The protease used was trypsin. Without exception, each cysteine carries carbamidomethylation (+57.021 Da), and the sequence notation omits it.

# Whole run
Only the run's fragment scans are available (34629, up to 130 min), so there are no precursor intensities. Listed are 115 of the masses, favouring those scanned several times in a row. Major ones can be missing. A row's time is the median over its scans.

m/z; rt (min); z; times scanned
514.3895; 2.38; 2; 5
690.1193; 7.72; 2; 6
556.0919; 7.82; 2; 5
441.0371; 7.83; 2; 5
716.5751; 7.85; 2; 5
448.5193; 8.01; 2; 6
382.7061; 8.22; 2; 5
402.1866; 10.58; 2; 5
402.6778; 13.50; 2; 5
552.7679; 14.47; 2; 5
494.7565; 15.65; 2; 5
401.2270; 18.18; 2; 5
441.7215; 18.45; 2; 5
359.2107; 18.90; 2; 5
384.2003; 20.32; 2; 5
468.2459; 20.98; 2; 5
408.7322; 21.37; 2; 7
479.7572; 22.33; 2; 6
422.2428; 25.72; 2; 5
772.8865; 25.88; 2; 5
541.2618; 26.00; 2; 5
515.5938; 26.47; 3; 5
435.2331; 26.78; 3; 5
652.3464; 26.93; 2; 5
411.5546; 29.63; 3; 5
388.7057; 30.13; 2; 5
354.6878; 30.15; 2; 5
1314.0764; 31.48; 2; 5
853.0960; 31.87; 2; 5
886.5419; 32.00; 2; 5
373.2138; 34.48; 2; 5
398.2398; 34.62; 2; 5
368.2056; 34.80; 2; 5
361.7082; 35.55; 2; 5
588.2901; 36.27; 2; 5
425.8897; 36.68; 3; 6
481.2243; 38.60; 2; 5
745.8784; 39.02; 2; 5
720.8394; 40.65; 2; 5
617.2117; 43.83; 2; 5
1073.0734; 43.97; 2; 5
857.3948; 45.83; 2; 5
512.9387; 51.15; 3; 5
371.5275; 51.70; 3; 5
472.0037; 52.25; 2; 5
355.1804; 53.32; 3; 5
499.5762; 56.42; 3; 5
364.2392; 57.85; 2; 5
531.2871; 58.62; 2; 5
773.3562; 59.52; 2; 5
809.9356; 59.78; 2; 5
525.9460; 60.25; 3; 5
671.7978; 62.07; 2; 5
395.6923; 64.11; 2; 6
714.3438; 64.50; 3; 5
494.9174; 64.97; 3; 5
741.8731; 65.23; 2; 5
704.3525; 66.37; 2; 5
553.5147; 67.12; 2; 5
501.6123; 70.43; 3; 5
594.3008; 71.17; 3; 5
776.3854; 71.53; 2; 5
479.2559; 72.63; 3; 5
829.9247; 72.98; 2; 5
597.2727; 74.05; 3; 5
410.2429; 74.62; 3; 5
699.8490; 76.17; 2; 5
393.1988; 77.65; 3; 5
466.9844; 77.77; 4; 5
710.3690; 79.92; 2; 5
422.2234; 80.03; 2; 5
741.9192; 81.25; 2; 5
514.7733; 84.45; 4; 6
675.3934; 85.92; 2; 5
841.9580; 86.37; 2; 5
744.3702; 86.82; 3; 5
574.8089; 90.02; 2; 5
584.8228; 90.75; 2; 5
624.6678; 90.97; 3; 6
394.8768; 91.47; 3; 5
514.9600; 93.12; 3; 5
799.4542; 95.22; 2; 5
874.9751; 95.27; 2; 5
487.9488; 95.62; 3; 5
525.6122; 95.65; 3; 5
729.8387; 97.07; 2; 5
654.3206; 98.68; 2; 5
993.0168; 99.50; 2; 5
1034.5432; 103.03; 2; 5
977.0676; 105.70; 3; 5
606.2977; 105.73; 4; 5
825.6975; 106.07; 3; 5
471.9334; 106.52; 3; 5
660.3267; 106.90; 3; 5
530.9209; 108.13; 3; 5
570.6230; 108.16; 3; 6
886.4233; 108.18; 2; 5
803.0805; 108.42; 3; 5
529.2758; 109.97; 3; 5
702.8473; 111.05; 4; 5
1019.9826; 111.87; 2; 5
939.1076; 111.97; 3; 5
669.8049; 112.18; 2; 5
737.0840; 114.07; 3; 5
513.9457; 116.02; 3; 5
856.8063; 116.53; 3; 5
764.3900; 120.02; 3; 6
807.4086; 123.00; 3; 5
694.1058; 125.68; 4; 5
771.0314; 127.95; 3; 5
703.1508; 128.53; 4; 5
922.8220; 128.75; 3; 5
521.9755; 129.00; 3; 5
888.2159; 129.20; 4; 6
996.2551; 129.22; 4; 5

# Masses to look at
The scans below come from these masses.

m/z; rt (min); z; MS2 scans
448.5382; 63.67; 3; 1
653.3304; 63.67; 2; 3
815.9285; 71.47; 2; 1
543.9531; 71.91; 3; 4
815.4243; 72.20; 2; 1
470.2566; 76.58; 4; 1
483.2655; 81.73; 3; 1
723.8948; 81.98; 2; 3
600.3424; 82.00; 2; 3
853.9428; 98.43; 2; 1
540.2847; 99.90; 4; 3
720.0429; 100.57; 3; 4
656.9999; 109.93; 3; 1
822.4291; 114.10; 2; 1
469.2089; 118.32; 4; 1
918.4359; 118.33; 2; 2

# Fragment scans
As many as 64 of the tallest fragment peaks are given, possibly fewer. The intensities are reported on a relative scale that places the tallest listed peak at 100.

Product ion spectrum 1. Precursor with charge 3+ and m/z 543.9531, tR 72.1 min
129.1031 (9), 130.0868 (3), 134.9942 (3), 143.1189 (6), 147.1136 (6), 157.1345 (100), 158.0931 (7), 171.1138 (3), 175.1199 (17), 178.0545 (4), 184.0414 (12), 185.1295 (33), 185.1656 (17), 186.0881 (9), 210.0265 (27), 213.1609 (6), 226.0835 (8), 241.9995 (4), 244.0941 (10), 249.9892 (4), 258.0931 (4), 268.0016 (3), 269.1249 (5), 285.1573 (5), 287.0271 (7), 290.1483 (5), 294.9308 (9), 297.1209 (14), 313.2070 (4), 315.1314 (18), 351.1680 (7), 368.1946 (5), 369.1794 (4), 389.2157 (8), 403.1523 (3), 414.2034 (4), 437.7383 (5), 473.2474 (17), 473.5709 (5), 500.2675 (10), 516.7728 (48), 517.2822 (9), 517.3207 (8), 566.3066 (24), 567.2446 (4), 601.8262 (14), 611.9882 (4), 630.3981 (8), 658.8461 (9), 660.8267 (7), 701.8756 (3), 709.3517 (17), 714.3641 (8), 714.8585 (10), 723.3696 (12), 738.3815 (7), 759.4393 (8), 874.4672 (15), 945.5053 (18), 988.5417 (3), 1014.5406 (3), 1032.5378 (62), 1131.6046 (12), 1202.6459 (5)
Possible identities:
1. AIENAVSADEIKVDR (high)
What each peak is: 157.13 = a2, 1032.54 = y9, 516.77 = y9++, 185.13 = b2, 566.31 = y10++, 315.13 = int ENA, 945.51 = y8, 175.12 = y1, 874.47 = y7, 601.83 = y11++, 297.12 = int ENA-H2O, 723.37 = y13++, 1131.60 = y10, 244.09 = int EN, 714.86 = y13-NH3++, 186.09 = int NA, 658.85 = y12++, 389.22 = y3, 759.44 = y6, 630.40 = y5, 226.08 = int EN-H2O, 714.36 = y13-H2O++, 158.09 = y1-NH3, 738.38 = b8-H2O, 143.12 = int AV-CO, 285.16 = int NAV, 290.15 = y2, 437.74 = y7++, 1202.65 = y11, 414.20 = int ENAV, 171.11 = int AV

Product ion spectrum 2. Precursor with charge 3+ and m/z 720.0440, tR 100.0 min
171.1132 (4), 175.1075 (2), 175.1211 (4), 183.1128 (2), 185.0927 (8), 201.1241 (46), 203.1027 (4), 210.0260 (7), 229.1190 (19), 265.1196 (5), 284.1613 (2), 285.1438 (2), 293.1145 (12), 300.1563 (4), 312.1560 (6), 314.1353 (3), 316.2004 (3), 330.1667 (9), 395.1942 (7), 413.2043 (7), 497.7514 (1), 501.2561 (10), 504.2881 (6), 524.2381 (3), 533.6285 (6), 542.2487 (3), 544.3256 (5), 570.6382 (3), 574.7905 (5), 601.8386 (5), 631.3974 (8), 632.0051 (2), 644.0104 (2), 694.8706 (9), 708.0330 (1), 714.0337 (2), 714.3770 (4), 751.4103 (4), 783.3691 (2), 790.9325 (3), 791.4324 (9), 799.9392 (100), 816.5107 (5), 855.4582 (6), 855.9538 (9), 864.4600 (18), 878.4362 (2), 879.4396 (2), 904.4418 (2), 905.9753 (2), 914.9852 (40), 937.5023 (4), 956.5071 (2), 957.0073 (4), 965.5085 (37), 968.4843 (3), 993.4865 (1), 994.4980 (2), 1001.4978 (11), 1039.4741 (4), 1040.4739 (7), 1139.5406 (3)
Possible identities:
1. DLTTEPLGEDRDGKPVFLR (high)
What each peak is: 799.94 = y14++, 201.12 = a2, 914.99 = y16++, 965.51 = y17++, 229.12 = b2, 864.46 = y15++, 330.17 = b3, 694.87 = y12++, 855.95 = y15-NH3++, 791.43 = y14-NH3++, 631.40 = y5, 185.09 = int TT-H2O, 413.20 = b4-H2O, 312.16 = b3-H2O, 855.46 = y15-H2O++, 601.84 = y10++, 816.51 = y7, 544.33 = y9++, 957.01 = y17-H2O++ isotope, 751.41 = y13++, 300.16 = int LGE, 175.12 = y1, 203.10 = int TT, 171.11 = int LG, 714.38 = prec-NH3+++, 790.93 = y14-H2O++, 316.20 = y5++, 542.25 = b5-H2O, 956.51 = y17-H2O++, 905.98 = y16-H2O++, 644.01 = y17+++, 175.11 = int TT-CO

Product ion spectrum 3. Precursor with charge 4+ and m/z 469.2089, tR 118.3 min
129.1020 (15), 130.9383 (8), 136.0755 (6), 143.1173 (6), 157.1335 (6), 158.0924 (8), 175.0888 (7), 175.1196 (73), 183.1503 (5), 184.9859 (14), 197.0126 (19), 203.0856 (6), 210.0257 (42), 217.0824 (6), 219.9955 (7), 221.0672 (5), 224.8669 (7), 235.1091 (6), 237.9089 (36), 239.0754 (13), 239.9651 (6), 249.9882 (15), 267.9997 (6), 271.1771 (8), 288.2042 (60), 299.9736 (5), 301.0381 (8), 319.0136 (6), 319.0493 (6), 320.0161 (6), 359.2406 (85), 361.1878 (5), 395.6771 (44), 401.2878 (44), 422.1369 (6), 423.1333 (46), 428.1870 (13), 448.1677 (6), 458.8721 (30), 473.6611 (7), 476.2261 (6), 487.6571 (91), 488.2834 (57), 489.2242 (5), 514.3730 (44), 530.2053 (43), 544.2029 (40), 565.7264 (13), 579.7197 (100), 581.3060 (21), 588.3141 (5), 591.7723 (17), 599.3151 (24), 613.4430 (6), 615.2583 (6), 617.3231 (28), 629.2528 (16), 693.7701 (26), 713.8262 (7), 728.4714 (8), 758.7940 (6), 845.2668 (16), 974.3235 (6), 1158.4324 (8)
Possible identities:
1. MAMNPFDEIAVEEAIR + a calcium ion in place of two protons (+37.947 Da) (site open) (fairly high)
What each peak is: 359.24 = y3, 175.12 = y1, 288.20 = y2, 488.28 = y4, 617.32 = y5, 599.32 = y5-H2O, 591.77 = y10++, 845.27 = b7, 1158.43 = b10, 271.18 = y2-NH3, 158.09 = y1-NH3, 175.09 = a2, 713.83 = y12++, 448.17 = b4, 203.09 = b2

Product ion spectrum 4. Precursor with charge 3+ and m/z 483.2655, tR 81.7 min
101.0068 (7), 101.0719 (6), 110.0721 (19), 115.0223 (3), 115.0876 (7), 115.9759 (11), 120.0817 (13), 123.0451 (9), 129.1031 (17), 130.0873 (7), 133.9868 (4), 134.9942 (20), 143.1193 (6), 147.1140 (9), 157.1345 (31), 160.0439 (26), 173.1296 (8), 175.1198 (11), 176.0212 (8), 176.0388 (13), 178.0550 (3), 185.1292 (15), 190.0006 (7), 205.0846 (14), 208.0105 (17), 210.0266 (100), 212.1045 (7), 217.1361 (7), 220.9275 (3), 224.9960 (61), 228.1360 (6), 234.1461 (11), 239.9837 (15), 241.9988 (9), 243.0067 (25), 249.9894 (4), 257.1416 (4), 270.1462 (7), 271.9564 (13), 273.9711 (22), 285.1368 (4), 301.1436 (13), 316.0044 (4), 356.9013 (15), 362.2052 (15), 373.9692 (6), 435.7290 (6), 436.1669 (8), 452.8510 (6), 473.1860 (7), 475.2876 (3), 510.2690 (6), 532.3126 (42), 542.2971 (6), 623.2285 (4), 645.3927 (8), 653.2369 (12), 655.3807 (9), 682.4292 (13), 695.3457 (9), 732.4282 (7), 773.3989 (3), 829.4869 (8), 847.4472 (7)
Possible identities:
1. ALSTVQDSLGLGASK via the M+1 peak (high)
What each peak is: 532.31 = y6, 157.13 = a2, 129.10 = y1-H2O, 362.21 = y4, 185.13 = b2, 234.15 = y2, 147.11 = y1, 645.39 = y7, 847.45 = y9, 732.43 = y8, 130.09 = y1-NH3, 101.07 = imm. Q, 475.29 = y5

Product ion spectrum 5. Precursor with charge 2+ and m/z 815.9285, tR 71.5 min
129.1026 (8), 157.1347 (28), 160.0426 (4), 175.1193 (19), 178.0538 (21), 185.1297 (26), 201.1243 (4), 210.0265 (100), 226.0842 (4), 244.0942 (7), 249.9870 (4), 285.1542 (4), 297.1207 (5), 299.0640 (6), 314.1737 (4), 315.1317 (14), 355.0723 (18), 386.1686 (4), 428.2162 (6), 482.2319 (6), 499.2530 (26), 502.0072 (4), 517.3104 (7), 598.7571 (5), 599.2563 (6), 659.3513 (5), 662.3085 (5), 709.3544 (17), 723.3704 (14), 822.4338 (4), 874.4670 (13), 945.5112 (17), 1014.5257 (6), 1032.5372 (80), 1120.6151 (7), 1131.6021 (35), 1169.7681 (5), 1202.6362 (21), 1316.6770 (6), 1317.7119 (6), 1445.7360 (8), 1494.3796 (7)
Possible identities:
1. AIENAVSADEIKVDR via the M+1 peak (high)
What each peak is: 1032.54 = y9, 1131.60 = y10, 157.13 = a2, 499.25 = b5, 185.13 = b2, 1202.64 = y11, 175.12 = y1, 945.51 = y8, 315.13 = int ENA, 723.37 = y13++, 874.47 = y7, 1445.74 = y13, 244.09 = int EN, 517.31 = y4, 482.23 = b5-NH3, 1014.53 = y9-H2O, 1316.68 = y12, 428.22 = b4, 297.12 = int ENA-H2O, 314.17 = b3, 226.08 = int EN-H2O

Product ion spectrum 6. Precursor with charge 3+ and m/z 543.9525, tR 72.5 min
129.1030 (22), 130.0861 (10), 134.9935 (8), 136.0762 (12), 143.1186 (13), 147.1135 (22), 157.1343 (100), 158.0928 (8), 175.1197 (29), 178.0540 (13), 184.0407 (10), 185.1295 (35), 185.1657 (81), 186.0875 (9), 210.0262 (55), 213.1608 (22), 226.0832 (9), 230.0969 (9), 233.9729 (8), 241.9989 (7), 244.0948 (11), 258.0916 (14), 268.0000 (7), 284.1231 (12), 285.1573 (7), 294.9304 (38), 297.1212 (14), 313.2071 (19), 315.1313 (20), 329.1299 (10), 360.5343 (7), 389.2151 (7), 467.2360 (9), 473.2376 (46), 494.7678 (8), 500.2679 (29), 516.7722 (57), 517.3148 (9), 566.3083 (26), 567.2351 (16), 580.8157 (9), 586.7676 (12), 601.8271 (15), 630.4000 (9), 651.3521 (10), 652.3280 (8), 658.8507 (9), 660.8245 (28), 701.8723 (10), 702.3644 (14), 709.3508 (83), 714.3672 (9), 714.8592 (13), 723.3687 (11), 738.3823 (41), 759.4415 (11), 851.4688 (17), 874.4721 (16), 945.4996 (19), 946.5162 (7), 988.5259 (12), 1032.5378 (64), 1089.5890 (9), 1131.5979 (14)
Same precursor as scan 1 and at about the same time. Recurring here: scan 1's y8, y9, y9++, y10, y10++, y11++, y12++ and y13++.
Possible identities:
1. AIENAVSADEIKVDR (high)
What each peak is: 157.13 = a2, 1032.54 = y9, 516.77 = y9++, 738.38 = b8-H2O, 185.13 = b2, 175.12 = y1, 566.31 = y10++, 315.13 = int ENA, 945.50 = y8, 874.47 = y7, 601.83 = y11++, 1131.60 = y10, 297.12 = int ENA-H2O, 714.86 = y13-NH3++, 723.37 = y13++, 759.44 = y6, 658.85 = y12++, 714.37 = y13-H2O++, 517.31 = y4, 630.40 = y5, 158.09 = y1-NH3, 389.22 = y3, 285.16 = int NAV

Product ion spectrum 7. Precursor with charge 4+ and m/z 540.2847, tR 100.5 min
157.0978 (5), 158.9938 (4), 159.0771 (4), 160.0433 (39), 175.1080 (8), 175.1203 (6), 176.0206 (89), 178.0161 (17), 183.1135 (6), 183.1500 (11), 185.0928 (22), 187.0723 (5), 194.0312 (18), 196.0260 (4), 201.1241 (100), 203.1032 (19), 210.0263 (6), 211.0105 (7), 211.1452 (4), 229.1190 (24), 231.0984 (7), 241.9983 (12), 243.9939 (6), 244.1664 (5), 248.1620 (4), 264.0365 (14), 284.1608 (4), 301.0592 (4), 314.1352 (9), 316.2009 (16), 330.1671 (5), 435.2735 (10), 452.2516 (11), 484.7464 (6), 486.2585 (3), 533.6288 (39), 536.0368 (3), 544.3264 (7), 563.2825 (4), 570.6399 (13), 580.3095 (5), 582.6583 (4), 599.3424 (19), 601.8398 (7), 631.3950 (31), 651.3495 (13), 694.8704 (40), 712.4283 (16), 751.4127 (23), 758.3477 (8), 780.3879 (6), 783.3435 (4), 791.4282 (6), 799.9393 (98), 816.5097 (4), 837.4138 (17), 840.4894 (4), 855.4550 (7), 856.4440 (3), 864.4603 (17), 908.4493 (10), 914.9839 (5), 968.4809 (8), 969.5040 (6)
Same neutral mass as scan 2, in a different charge state and at about the same time. Shared peaks include that scan's y7, y9++, y10++, y12++, y13++, y14++, y15++ and y16++.
Possible identities:
1. DLTTEPLGEDRDGKPVFLR (high)
What each peak is: 201.12 = a2, 799.94 = y14++, 694.87 = y12++, 533.63 = y14+++, 631.40 = y5, 229.12 = b2, 751.41 = y13++, 185.09 = int TT-H2O, 203.10 = int TT, 864.46 = y15++, 316.20 = y5++, 183.15 = int PL-CO, 435.27 = y3, 175.11 = int TT-CO, 855.46 = y15-H2O++, 601.84 = y10++, 544.33 = y9++, 231.10 = int TE, 791.43 = y14-NH3++, 175.12 = y1, 330.17 = b3, 187.07 = int GE, 914.98 = y16++, 211.15 = int PL, 159.08 = int GE-CO, 816.51 = y7

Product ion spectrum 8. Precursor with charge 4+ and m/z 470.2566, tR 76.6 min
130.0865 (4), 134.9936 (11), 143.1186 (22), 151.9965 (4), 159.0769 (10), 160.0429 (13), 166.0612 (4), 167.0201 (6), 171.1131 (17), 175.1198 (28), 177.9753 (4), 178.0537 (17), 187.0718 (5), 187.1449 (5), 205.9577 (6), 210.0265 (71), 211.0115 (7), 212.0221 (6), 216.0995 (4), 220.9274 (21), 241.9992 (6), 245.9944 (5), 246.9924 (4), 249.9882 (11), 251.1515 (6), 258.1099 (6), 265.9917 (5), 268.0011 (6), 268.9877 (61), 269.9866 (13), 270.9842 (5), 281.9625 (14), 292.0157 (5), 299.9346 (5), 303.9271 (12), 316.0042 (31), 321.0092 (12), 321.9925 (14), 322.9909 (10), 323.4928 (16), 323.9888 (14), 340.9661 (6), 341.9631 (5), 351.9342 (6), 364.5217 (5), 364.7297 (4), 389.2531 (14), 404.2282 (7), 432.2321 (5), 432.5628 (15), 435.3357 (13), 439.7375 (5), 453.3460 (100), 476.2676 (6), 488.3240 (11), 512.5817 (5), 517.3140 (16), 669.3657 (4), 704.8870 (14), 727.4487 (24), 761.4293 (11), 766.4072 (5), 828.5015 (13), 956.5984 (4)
Possible identities:
1. VAGELADEHKTPLLTQR (high)
What each peak is: 175.12 = y1, 727.45 = y6, 143.12 = a2, 171.11 = b2, 517.31 = y4, 704.89 = y12++, 828.50 = y7, 761.43 = y13++, 404.23 = y3, 956.60 = y8, 669.37 = y11++

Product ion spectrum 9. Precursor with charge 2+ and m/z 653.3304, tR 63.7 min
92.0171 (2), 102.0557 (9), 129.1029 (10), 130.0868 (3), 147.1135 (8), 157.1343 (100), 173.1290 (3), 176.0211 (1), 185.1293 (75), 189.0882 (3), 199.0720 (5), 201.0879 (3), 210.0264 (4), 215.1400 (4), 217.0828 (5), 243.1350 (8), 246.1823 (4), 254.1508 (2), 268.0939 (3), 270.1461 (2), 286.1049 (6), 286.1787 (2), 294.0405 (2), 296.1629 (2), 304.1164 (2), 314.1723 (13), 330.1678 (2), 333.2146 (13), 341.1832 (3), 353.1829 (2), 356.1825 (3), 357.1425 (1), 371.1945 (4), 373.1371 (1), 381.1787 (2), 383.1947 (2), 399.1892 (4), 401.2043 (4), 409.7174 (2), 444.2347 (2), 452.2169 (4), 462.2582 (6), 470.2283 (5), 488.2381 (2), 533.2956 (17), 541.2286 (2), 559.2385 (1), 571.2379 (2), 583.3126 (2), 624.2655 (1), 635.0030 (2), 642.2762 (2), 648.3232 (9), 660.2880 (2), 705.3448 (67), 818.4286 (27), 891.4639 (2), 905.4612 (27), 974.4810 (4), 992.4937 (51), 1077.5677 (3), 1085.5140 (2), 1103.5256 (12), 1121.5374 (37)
Possible identities:
1. ALESSLGDAESVK (high)
What each peak is: 157.13 = a2, 185.13 = b2, 705.34 = y7, 992.49 = y10, 1121.54 = y11, 905.46 = y9, 818.43 = y8, 533.30 = y5, 314.17 = b3, 333.21 = y3, 1103.53 = y11-H2O, 129.10 = y1-H2O, 648.32 = y6, 102.06 = imm. E, 147.11 = y1, 243.14 = int LE, 462.26 = y4, 286.10 = int ESS-H2O, 470.23 = b5-H2O, 199.07 = int ES-H2O, 217.08 = int ES, 246.18 = y2, 974.48 = y10-H2O, 215.14 = int LE-CO, 401.20 = b4, 130.09 = y1-NH3, 189.09 = int ES-CO, 201.09 = int AE, 330.17 = int LES, 488.24 = b5, 383.19 = b4-H2O, 304.12 = int ESS, 409.72 = y8++, 296.16 = b3-H2O, 583.31 = b6-H2O, 286.18 = a3, 373.14 = int GDAE

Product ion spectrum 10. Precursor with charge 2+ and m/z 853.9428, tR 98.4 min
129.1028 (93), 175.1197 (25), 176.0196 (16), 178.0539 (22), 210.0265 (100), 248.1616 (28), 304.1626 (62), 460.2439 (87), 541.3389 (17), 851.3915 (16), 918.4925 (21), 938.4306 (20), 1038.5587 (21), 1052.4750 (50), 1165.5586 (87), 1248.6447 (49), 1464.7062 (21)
Possible identities:
1. KIDAIINSMSITDER via the M+1 peak (high)
What each peak is: 1165.56 = y10, 304.16 = y2, 1052.48 = y9, 175.12 = y1, 1464.71 = y13, 938.43 = y8, 541.34 = b5, 851.39 = y7

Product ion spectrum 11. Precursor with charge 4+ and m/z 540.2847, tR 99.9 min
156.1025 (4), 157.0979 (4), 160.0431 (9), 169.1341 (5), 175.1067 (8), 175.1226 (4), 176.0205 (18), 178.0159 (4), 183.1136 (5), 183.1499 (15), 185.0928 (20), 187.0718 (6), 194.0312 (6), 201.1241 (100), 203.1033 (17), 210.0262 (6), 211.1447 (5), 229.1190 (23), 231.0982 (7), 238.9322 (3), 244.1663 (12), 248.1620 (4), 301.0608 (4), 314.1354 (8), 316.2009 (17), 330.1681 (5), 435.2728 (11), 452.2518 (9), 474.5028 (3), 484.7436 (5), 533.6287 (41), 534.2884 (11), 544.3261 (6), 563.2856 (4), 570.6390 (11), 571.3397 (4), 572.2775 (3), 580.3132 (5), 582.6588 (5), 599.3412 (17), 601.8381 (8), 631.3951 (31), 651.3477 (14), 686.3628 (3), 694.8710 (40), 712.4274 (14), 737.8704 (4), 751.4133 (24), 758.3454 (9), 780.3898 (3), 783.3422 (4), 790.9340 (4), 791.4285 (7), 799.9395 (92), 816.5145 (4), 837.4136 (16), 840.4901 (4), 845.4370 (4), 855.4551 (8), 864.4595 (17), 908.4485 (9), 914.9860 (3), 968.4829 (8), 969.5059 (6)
Same precursor as scan 7. Shared peaks include that scan's y9++, y10++, y12++, y13++, y14++, y14+++, y15++ and y16++.
Possible identities:
1. DLTTEPLGEDRDGKPVFLR (high)
What each peak is: 201.12 = a2, 799.94 = y14++, 533.63 = y14+++, 694.87 = y12++, 631.40 = y5, 751.41 = y13++, 229.12 = b2, 185.09 = int TT-H2O, 203.10 = int TT, 316.20 = y5++, 864.46 = y15++, 183.15 = int PL-CO, 435.27 = y3, 855.46 = y15-H2O++, 601.84 = y10++, 175.11 = int TT-CO, 791.43 = y14-NH3++, 231.10 = int TE, 187.07 = int GE, 544.33 = y9++, 211.14 = int PL, 330.17 = b3, 790.93 = y14-H2O++, 816.51 = y7, 686.36 = y12-NH3++, 914.99 = y16++

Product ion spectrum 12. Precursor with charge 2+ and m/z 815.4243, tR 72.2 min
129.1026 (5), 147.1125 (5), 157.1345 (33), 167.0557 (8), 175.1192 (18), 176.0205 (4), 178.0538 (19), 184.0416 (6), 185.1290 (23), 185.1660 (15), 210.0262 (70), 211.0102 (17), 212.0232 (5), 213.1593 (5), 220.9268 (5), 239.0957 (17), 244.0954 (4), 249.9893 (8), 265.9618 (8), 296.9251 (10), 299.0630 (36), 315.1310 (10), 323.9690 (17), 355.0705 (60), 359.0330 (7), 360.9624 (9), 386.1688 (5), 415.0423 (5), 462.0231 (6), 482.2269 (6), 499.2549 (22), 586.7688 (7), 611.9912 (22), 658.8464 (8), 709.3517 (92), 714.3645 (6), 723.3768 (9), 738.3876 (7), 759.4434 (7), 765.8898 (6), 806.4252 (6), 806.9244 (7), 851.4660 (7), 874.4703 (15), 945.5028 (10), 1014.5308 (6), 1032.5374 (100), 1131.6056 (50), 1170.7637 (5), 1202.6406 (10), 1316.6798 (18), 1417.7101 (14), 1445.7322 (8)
The same neutral mass as scan 6, in a different charge state and at about the same time. The peaks in common include that scan's y1, y6, y7, y8, y9, y10, y12++ and y13++.
Possible identities:
1. AIENAVSADEIKVDR (high)
What each peak is: 1032.54 = y9, 1131.61 = y10, 157.13 = a2, 185.13 = b2, 499.25 = b5, 1316.68 = y12, 175.12 = y1, 874.47 = y7, 1202.64 = y11, 315.13 = int ENA, 945.50 = y8, 723.38 = y13++, 658.85 = y12++, 1445.73 = y13, 759.44 = y6, 806.92 = prec-NH3++, 738.39 = b8-H2O, 714.36 = y13-H2O++, 1014.53 = y9-H2O, 806.43 = prec-H2O++, 482.23 = b5-NH3, 244.10 = int EN

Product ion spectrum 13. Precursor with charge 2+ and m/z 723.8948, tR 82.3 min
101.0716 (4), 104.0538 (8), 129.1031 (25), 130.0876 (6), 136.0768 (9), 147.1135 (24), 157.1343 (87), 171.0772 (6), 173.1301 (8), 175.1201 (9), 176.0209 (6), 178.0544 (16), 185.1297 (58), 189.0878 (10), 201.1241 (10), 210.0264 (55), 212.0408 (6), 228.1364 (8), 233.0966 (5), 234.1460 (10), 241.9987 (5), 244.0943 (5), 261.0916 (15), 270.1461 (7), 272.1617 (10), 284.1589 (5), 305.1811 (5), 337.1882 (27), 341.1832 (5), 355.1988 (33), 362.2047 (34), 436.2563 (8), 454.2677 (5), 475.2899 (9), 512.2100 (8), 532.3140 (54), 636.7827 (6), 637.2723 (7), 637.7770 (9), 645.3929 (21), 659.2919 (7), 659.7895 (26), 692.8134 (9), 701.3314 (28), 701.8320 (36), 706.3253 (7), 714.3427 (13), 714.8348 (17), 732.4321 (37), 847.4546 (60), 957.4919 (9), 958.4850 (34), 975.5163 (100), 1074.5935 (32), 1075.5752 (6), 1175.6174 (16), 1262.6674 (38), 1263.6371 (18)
Possible identities:
1. ALSTVQDSLGLGASK (high)
What each peak is: 975.52 = y10, 157.13 = a2, 847.45 = y9, 185.13 = b2, 532.31 = y6, 1262.67 = y13, 732.43 = y8, 362.20 = y4, 958.49 = y10-NH3, 355.20 = b4-H2O, 1074.59 = y11, 129.10 = y1-H2O, 147.11 = y1, 645.39 = y7, 189.09 = int ST, 201.12 = int LS, 272.16 = b3, 234.15 = y2, 475.29 = y5, 173.13 = int LS-CO, 228.14 = int VQ, 130.09 = y1-NH3, 171.08 = int ST-H2O, 305.18 = y3, 454.27 = b5-H2O, 244.09 = int QD, 101.07 = imm. Q

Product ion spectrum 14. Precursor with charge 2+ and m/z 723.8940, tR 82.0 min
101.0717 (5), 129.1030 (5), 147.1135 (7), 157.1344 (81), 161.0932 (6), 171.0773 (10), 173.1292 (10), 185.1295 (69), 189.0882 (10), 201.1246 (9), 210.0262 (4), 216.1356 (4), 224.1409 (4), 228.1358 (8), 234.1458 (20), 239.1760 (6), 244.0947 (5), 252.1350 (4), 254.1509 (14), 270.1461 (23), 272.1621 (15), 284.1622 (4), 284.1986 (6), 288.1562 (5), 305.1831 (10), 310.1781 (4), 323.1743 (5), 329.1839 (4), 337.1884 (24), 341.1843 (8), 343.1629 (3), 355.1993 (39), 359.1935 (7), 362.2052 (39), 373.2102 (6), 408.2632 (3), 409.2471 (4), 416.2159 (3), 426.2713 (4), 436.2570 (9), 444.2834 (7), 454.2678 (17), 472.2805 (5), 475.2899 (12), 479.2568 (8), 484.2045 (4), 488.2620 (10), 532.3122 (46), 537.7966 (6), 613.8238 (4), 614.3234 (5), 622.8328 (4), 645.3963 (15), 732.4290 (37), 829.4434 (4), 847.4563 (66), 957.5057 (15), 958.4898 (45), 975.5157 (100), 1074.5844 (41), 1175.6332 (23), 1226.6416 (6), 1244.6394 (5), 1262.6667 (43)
Same precursor as scan 13 and at about the same time. Recurring here: scan 13's y5, y6, y7, y8, y9, y10, y11 and y13.
Possible identities:
1. ALSTVQDSLGLGASK (high)
What each peak is: 975.52 = y10, 157.13 = a2, 185.13 = b2, 847.46 = y9, 532.31 = y6, 958.49 = y10-NH3, 1262.67 = y13, 1074.58 = y11, 362.21 = y4, 355.20 = b4-H2O, 732.43 = y8, 1175.63 = y12, 234.15 = y2, 454.27 = b5-H2O, 272.16 = b3, 957.51 = y10-H2O, 645.40 = y7, 254.15 = b3-H2O, 475.29 = y5, 305.18 = y3, 189.09 = int ST, 488.26 = y10++, 171.08 = int ST-H2O, 173.13 = int LS-CO, 201.12 = int LS, 228.14 = int VQ, 479.26 = y10-H2O++, 444.28 = a5, 147.11 = y1, 537.80 = y11++, 373.21 = b4, 284.20 = int LGL, 161.09 = int ST-CO, 129.10 = y1-H2O, 288.16 = y3-NH3, 101.07 = imm. Q, 472.28 = b5, 244.09 = int QD, 216.14 = y2-H2O, 329.18 = int TVQ, 829.44 = y9-H2O, 622.83 = y13-H2O++, 343.16 = int VQD, 416.22 = int STVQ

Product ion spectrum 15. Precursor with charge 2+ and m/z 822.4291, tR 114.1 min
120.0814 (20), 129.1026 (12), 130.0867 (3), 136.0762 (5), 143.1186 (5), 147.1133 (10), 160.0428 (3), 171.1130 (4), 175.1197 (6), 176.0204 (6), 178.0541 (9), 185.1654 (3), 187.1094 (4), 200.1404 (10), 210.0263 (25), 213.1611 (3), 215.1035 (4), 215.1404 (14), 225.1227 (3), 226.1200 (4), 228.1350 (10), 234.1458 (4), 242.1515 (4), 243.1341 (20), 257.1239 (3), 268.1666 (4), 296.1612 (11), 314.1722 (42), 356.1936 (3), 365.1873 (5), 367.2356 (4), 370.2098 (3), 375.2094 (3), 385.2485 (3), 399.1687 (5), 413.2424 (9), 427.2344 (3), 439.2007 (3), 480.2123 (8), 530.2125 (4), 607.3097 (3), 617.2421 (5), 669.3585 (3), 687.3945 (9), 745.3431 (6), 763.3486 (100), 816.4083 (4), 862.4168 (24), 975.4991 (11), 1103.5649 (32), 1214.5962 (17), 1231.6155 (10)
Possible identities:
1. ELAVQGAIVPWDMSK (high)
What each peak is: 763.35 = y6, 314.17 = b3, 1103.56 = y10, 862.42 = y7, 243.13 = b2, 1214.60 = y11-NH3, 215.14 = a2, 129.10 = y1-H2O, 975.50 = y8, 296.16 = b3-H2O, 1231.62 = y11, 147.11 = y1, 200.14 = int VQ-CO, 228.14 = int VQ, 413.24 = b4, 480.21 = y4, 745.34 = y6-H2O, 365.19 = y3, 399.17 = int PWD, 617.24 = int PWDMS, 143.12 = int AV-CO, 234.15 = y2, 530.21 = int PWDM, 171.11 = int AV, 242.15 = int GAI, 669.36 = b7, 607.31 = y11-H2O++, 370.21 = int QGAI, 185.17 = int IV-CO, 225.12 = b2-H2O, 385.25 = a4, 213.16 = int IV, 257.12 = int QGA, 356.19 = int AVQG, 130.09 = y1-NH3

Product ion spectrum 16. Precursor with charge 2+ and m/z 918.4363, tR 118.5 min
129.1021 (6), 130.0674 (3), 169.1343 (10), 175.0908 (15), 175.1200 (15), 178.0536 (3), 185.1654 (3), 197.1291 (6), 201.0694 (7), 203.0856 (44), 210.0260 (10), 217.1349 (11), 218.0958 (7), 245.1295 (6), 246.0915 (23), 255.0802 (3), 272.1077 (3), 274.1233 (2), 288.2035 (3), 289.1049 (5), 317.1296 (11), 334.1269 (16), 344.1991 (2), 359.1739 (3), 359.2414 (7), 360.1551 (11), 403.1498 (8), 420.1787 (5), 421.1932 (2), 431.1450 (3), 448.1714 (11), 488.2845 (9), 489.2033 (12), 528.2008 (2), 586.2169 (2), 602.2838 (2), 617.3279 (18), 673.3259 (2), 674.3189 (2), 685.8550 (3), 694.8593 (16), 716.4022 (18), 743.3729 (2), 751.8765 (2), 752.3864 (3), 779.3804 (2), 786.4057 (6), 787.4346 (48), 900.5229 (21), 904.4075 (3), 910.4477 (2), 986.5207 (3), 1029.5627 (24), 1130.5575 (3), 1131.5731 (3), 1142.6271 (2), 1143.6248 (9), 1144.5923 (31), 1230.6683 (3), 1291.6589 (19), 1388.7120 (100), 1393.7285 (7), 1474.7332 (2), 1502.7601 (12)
Compared with scan 3, this peptide measures about 37.95 Da lighter. Recurring here: that scan's b2, b4, y1, y2, y3, y4 and y5. Shifted by that mass, divided by the ion's charge: scan 3's y12++ to 694.86.
Possible identities:
1. MAMNPFDEIAVEEAIR (high)
What each peak is: 1388.71 = y12, 787.43 = y7, 203.09 = b2, 1144.59 = y10, 1029.56 = y9, 246.09 = int MN, 900.52 = y8, 1291.66 = y11, 617.33 = y5, 716.40 = y6, 334.13 = b3, 694.86 = y12++, 175.09 = a2, 175.12 = y1, 1502.76 = y13, 489.20 = int PFDE, 448.17 = b4, 217.13 = int PF-CO, 360.16 = int PFD, 317.13 = int AMN, 488.28 = y4, 359.24 = y3, 218.10 = int MN-CO, 245.13 = int PF, 420.18 = a4, 288.20 = y2, 359.17 = int NPF, 685.86 = y12-H2O++, 431.15 = b4-NH3, 751.88 = y13++, 528.20 = b5-NH3, 673.33 = int PFDEIA, 743.37 = y13-NH3++, 602.28 = int PFDEI

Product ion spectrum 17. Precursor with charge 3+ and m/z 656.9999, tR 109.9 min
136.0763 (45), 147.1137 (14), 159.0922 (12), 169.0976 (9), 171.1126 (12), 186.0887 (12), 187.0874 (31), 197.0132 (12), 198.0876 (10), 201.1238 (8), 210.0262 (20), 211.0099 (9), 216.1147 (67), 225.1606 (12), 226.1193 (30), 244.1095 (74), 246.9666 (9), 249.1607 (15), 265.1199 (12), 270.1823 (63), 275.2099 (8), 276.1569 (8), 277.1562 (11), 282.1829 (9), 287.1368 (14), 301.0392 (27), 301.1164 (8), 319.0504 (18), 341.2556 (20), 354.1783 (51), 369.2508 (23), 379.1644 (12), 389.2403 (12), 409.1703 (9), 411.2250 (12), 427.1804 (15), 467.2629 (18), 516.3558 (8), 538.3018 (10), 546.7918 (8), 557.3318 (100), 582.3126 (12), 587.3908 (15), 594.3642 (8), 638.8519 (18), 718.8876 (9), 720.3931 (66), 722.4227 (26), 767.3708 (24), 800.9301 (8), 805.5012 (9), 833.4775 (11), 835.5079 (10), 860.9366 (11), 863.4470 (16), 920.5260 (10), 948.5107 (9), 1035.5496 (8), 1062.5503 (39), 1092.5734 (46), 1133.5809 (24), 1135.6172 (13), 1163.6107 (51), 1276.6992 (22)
Possible identities:
1. GWANTYLAGDDFAAQLKK (high)
What each peak is: 244.11 = b2, 216.11 = a2, 1163.61 = y11, 1092.57 = y10, 136.08 = imm. Y, 1276.70 = y12, 638.85 = y12++, 863.45 = y16++, 587.39 = y5, 147.11 = y1, 287.14 = int ANT, 159.09 = imm. W, 582.31 = y11++, 379.16 = int NTY, 920.53 = y8, 805.50 = y7, 275.21 = y2, 546.79 = y10++, 516.36 = y4, 1035.55 = y9

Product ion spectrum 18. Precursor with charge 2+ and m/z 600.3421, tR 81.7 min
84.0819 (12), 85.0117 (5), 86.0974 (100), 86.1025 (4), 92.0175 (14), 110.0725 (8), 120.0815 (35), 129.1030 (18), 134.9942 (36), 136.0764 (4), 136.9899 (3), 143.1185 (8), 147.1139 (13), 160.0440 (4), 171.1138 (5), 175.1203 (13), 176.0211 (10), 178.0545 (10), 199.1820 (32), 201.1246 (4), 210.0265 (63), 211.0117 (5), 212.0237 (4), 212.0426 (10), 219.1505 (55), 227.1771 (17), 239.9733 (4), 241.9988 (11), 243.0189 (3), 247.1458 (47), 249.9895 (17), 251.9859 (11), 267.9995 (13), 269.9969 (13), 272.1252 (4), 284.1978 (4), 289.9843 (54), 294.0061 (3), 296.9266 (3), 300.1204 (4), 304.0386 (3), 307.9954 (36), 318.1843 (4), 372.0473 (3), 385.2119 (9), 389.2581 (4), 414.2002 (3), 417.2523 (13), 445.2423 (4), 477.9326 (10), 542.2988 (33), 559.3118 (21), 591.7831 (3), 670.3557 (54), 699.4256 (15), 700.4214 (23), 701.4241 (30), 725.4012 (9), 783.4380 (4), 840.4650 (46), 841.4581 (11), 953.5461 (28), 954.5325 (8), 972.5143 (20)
Possible identities:
1. FVIGIAGPPGSGK (high)
What each peak is: 86.10 = imm. L/I, 219.15 = a2, 670.36 = y8, 247.15 = b2, 840.47 = y10, 120.08 = imm. F, 542.30 = y6, 953.55 = y11, 129.10 = y1-H2O, 417.25 = b4, 147.11 = y1, 84.08 = imm. K-NH3, 143.12 = int IG-CO, 171.11 = int IG, 284.20 = int IGI, 389.26 = a4, 783.44 = y9, 445.24 = y5

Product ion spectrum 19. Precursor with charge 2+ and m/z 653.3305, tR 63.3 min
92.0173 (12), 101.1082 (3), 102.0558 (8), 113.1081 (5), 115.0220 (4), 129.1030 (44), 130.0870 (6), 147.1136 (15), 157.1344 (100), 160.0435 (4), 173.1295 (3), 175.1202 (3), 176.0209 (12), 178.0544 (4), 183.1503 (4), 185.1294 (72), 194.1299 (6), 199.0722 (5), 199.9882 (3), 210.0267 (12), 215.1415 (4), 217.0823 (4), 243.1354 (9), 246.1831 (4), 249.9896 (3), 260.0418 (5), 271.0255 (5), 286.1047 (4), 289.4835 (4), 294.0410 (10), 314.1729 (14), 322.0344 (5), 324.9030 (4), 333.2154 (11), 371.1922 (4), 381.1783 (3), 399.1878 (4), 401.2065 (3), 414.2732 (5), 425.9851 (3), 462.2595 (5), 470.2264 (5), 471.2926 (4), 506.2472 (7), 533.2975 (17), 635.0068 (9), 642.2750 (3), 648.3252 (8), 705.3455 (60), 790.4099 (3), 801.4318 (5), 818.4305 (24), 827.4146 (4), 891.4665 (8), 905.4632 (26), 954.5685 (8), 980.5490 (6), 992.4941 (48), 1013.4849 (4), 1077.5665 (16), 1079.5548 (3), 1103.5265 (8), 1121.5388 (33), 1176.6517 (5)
Same precursor as scan 9 and at about the same time. The peaks in common include scan 9's y4, y5, y6, y7, y8, y9, y10 and y11.
Possible identities:
1. ALESSLGDAESVK (high)
What each peak is: 157.13 = a2, 185.13 = b2, 705.35 = y7, 992.49 = y10, 129.10 = y1-H2O, 1121.54 = y11, 905.46 = y9, 818.43 = y8, 533.30 = y5, 147.11 = y1, 314.17 = b3, 333.22 = y3, 243.14 = int LE, 1103.53 = y11-H2O, 102.06 = imm. E, 648.33 = y6, 130.09 = y1-NH3, 462.26 = y4, 199.07 = int ES-H2O, 470.23 = b5-H2O, 217.08 = int ES, 215.14 = int LE-CO, 246.18 = y2, 101.11 = imm. K, 401.21 = b4

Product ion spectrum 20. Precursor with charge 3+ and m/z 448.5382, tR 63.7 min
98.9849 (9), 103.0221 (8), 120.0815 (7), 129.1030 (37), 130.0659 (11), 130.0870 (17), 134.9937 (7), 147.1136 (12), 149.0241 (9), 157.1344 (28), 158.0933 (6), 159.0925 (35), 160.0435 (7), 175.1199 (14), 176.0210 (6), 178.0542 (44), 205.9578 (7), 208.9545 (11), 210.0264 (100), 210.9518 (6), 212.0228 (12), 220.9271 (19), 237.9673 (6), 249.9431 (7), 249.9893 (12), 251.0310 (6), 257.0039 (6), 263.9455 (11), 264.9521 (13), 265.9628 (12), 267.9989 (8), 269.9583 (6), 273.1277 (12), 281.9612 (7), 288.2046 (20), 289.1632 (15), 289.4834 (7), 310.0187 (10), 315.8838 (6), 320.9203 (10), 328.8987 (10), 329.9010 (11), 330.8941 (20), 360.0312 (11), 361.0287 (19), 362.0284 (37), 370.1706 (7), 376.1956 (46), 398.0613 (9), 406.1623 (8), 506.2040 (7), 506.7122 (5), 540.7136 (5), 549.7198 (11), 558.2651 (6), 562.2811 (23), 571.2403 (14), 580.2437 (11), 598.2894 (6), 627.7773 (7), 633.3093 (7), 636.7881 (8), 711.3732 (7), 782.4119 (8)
Possible identities:
1. ALESSLGDAESVK with a calcium ion in place of two protons (+37.947 Da); the site is not settled (low)
What each peak is: 129.10 = y1-H2O, 157.13 = a2, 130.09 = y1-NH3, 571.24 = y11-H2O++, 147.11 = y1, 580.24 = y11++, 636.79 = y12++, 627.78 = y12-H2O++, 506.71 = y10-H2O++

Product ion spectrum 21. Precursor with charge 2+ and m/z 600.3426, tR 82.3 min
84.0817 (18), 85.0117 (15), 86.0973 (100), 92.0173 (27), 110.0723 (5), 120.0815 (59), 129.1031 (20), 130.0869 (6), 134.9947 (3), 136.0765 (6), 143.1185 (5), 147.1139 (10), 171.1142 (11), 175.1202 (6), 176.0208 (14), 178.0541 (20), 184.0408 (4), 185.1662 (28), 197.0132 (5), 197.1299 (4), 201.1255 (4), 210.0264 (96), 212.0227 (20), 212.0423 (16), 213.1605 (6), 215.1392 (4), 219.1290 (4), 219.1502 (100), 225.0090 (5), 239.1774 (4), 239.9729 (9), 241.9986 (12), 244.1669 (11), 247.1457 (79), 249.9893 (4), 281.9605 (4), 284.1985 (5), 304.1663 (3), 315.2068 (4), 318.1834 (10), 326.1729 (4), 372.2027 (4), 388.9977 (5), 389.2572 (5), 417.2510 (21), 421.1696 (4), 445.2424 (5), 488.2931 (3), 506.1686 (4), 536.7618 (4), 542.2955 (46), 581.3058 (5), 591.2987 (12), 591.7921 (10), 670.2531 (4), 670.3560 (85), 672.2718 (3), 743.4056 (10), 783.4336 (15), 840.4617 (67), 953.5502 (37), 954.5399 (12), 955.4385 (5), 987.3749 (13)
The same precursor as scan 18. Recurring here: scan 18's b4, y1, y5, y6, y8, y9, y10 and y11.
Possible identities:
1. FVIGIAGPPGSGK (high)
What each peak is: 86.10 = imm. L/I, 219.15 = a2, 670.36 = y8, 247.15 = b2, 840.46 = y10, 120.08 = imm. F, 542.30 = y6, 953.55 = y11, 185.17 = int VI-CO, 417.25 = b4, 129.10 = y1-H2O, 84.08 = imm. K-NH3, 783.43 = y9, 171.11 = int IG, 147.11 = y1, 130.09 = y1-NH3, 213.16 = int VI, 143.12 = int IG-CO, 445.24 = y5, 389.26 = a4, 284.20 = int IGI, 581.31 = y7-H2O

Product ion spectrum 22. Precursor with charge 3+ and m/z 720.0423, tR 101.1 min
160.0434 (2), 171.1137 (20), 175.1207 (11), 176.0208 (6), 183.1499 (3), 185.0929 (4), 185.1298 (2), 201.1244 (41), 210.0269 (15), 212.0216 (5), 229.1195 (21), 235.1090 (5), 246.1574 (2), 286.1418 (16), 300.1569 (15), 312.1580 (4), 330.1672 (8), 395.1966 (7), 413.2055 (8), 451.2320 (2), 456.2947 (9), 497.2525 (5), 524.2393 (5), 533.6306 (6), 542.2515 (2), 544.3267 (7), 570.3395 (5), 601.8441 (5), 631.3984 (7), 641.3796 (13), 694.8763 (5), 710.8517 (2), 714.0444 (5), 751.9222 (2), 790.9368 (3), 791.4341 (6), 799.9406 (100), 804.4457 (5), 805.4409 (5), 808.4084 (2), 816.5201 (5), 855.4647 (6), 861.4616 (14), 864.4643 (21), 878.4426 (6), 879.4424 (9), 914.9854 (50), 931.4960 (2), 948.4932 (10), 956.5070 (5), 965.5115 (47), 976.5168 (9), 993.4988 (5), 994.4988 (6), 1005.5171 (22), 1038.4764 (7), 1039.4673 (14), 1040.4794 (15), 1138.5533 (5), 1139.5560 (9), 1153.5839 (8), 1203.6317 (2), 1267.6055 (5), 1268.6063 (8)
Same neutral mass as scan 7, at another charge. Recurring here: that scan's y5, y7, y9++, y10++, y12++, y14++, y15++ and y16++.
Possible identities:
1. DLTTEPLGEDRDGKPVFLR (high)
What each peak is: 799.94 = y14++, 914.99 = y16++, 965.51 = y17++, 201.12 = a2, 864.46 = y15++, 229.12 = b2, 175.12 = y1, 330.17 = b3, 413.21 = b4-H2O, 631.40 = y5, 544.33 = y9++, 791.43 = y14-NH3++, 855.46 = y15-H2O++, 694.88 = y12++, 601.84 = y10++, 956.51 = y17-H2O++, 714.04 = prec-H2O+++, 816.52 = y7, 312.16 = b3-H2O, 790.94 = y14-H2O++, 542.25 = b5-H2O
Another precursor seems to contribute: GLEVCANEIFER (2+, m/z 718.84): 171.11 = b2, 300.16 = b3, 451.23 = y3, 878.44 = y7, 1038.48 = y8

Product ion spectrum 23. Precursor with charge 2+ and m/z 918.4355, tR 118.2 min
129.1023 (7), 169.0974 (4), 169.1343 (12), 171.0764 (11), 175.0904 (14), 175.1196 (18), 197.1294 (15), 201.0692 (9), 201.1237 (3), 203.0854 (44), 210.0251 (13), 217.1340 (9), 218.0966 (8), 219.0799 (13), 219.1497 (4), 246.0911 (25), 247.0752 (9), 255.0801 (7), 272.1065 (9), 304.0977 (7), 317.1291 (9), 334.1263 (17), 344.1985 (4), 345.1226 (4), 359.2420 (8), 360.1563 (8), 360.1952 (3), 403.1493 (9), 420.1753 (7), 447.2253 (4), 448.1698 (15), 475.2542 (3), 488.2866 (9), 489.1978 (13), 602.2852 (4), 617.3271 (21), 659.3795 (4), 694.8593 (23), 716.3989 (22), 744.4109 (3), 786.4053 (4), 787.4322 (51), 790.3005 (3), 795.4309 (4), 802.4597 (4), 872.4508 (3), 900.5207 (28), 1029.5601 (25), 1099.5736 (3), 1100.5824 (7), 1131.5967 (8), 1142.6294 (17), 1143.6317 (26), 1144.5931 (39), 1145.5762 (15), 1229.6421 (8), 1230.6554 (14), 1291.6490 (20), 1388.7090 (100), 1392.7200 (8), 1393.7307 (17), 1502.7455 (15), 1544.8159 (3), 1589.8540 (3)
Same precursor as scan 16 and at about the same time. Recurring here: scan 16's y7, y8, y9, y10, y11, y12, y12++ and y13.
Possible identities:
1. MAMNPFDEIAVEEAIR (high)
What each peak is: 1388.71 = y12, 787.43 = y7, 203.09 = b2, 1144.59 = y10, 900.52 = y8, 1029.56 = y9, 246.09 = int MN, 694.86 = y12++, 716.40 = y6, 617.33 = y5, 1291.65 = y11, 175.12 = y1, 334.13 = b3, 448.17 = b4, 1502.75 = y13, 175.09 = a2, 489.20 = int PFDE, 317.13 = int AMN, 488.29 = y4, 360.16 = int PFD, 359.24 = y3, 218.10 = int MN-CO, 420.18 = a4, 602.29 = int PFDEI

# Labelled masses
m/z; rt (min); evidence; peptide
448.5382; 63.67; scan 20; ALESSLGDAESVK with a calcium ion in place of two protons (+37.947 Da); the site is not settled (only a guess)
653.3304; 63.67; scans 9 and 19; ALESSLGDAESVK
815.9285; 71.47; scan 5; AIENAVSADEIKVDR via the M+1 peak
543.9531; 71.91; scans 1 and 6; AIENAVSADEIKVDR
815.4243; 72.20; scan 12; AIENAVSADEIKVDR
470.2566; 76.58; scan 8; VAGELADEHKTPLLTQR
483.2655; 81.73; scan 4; ALSTVQDSLGLGASK via the M+1 peak
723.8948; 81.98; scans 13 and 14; ALSTVQDSLGLGASK
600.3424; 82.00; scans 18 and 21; FVIGIAGPPGSGK
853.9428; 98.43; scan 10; KIDAIINSMSITDER via the M+1 peak
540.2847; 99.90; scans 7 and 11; DLTTEPLGEDRDGKPVFLR
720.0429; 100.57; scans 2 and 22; DLTTEPLGEDRDGKPVFLR
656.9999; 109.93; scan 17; GWANTYLAGDDFAAQLKK
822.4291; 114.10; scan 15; ELAVQGAIVPWDMSK
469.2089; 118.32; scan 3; MAMNPFDEIAVEEAIR, carrying a calcium ion in place of two protons (+37.947 Da) at an undetermined site
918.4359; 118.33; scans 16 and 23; MAMNPFDEIAVEEAIR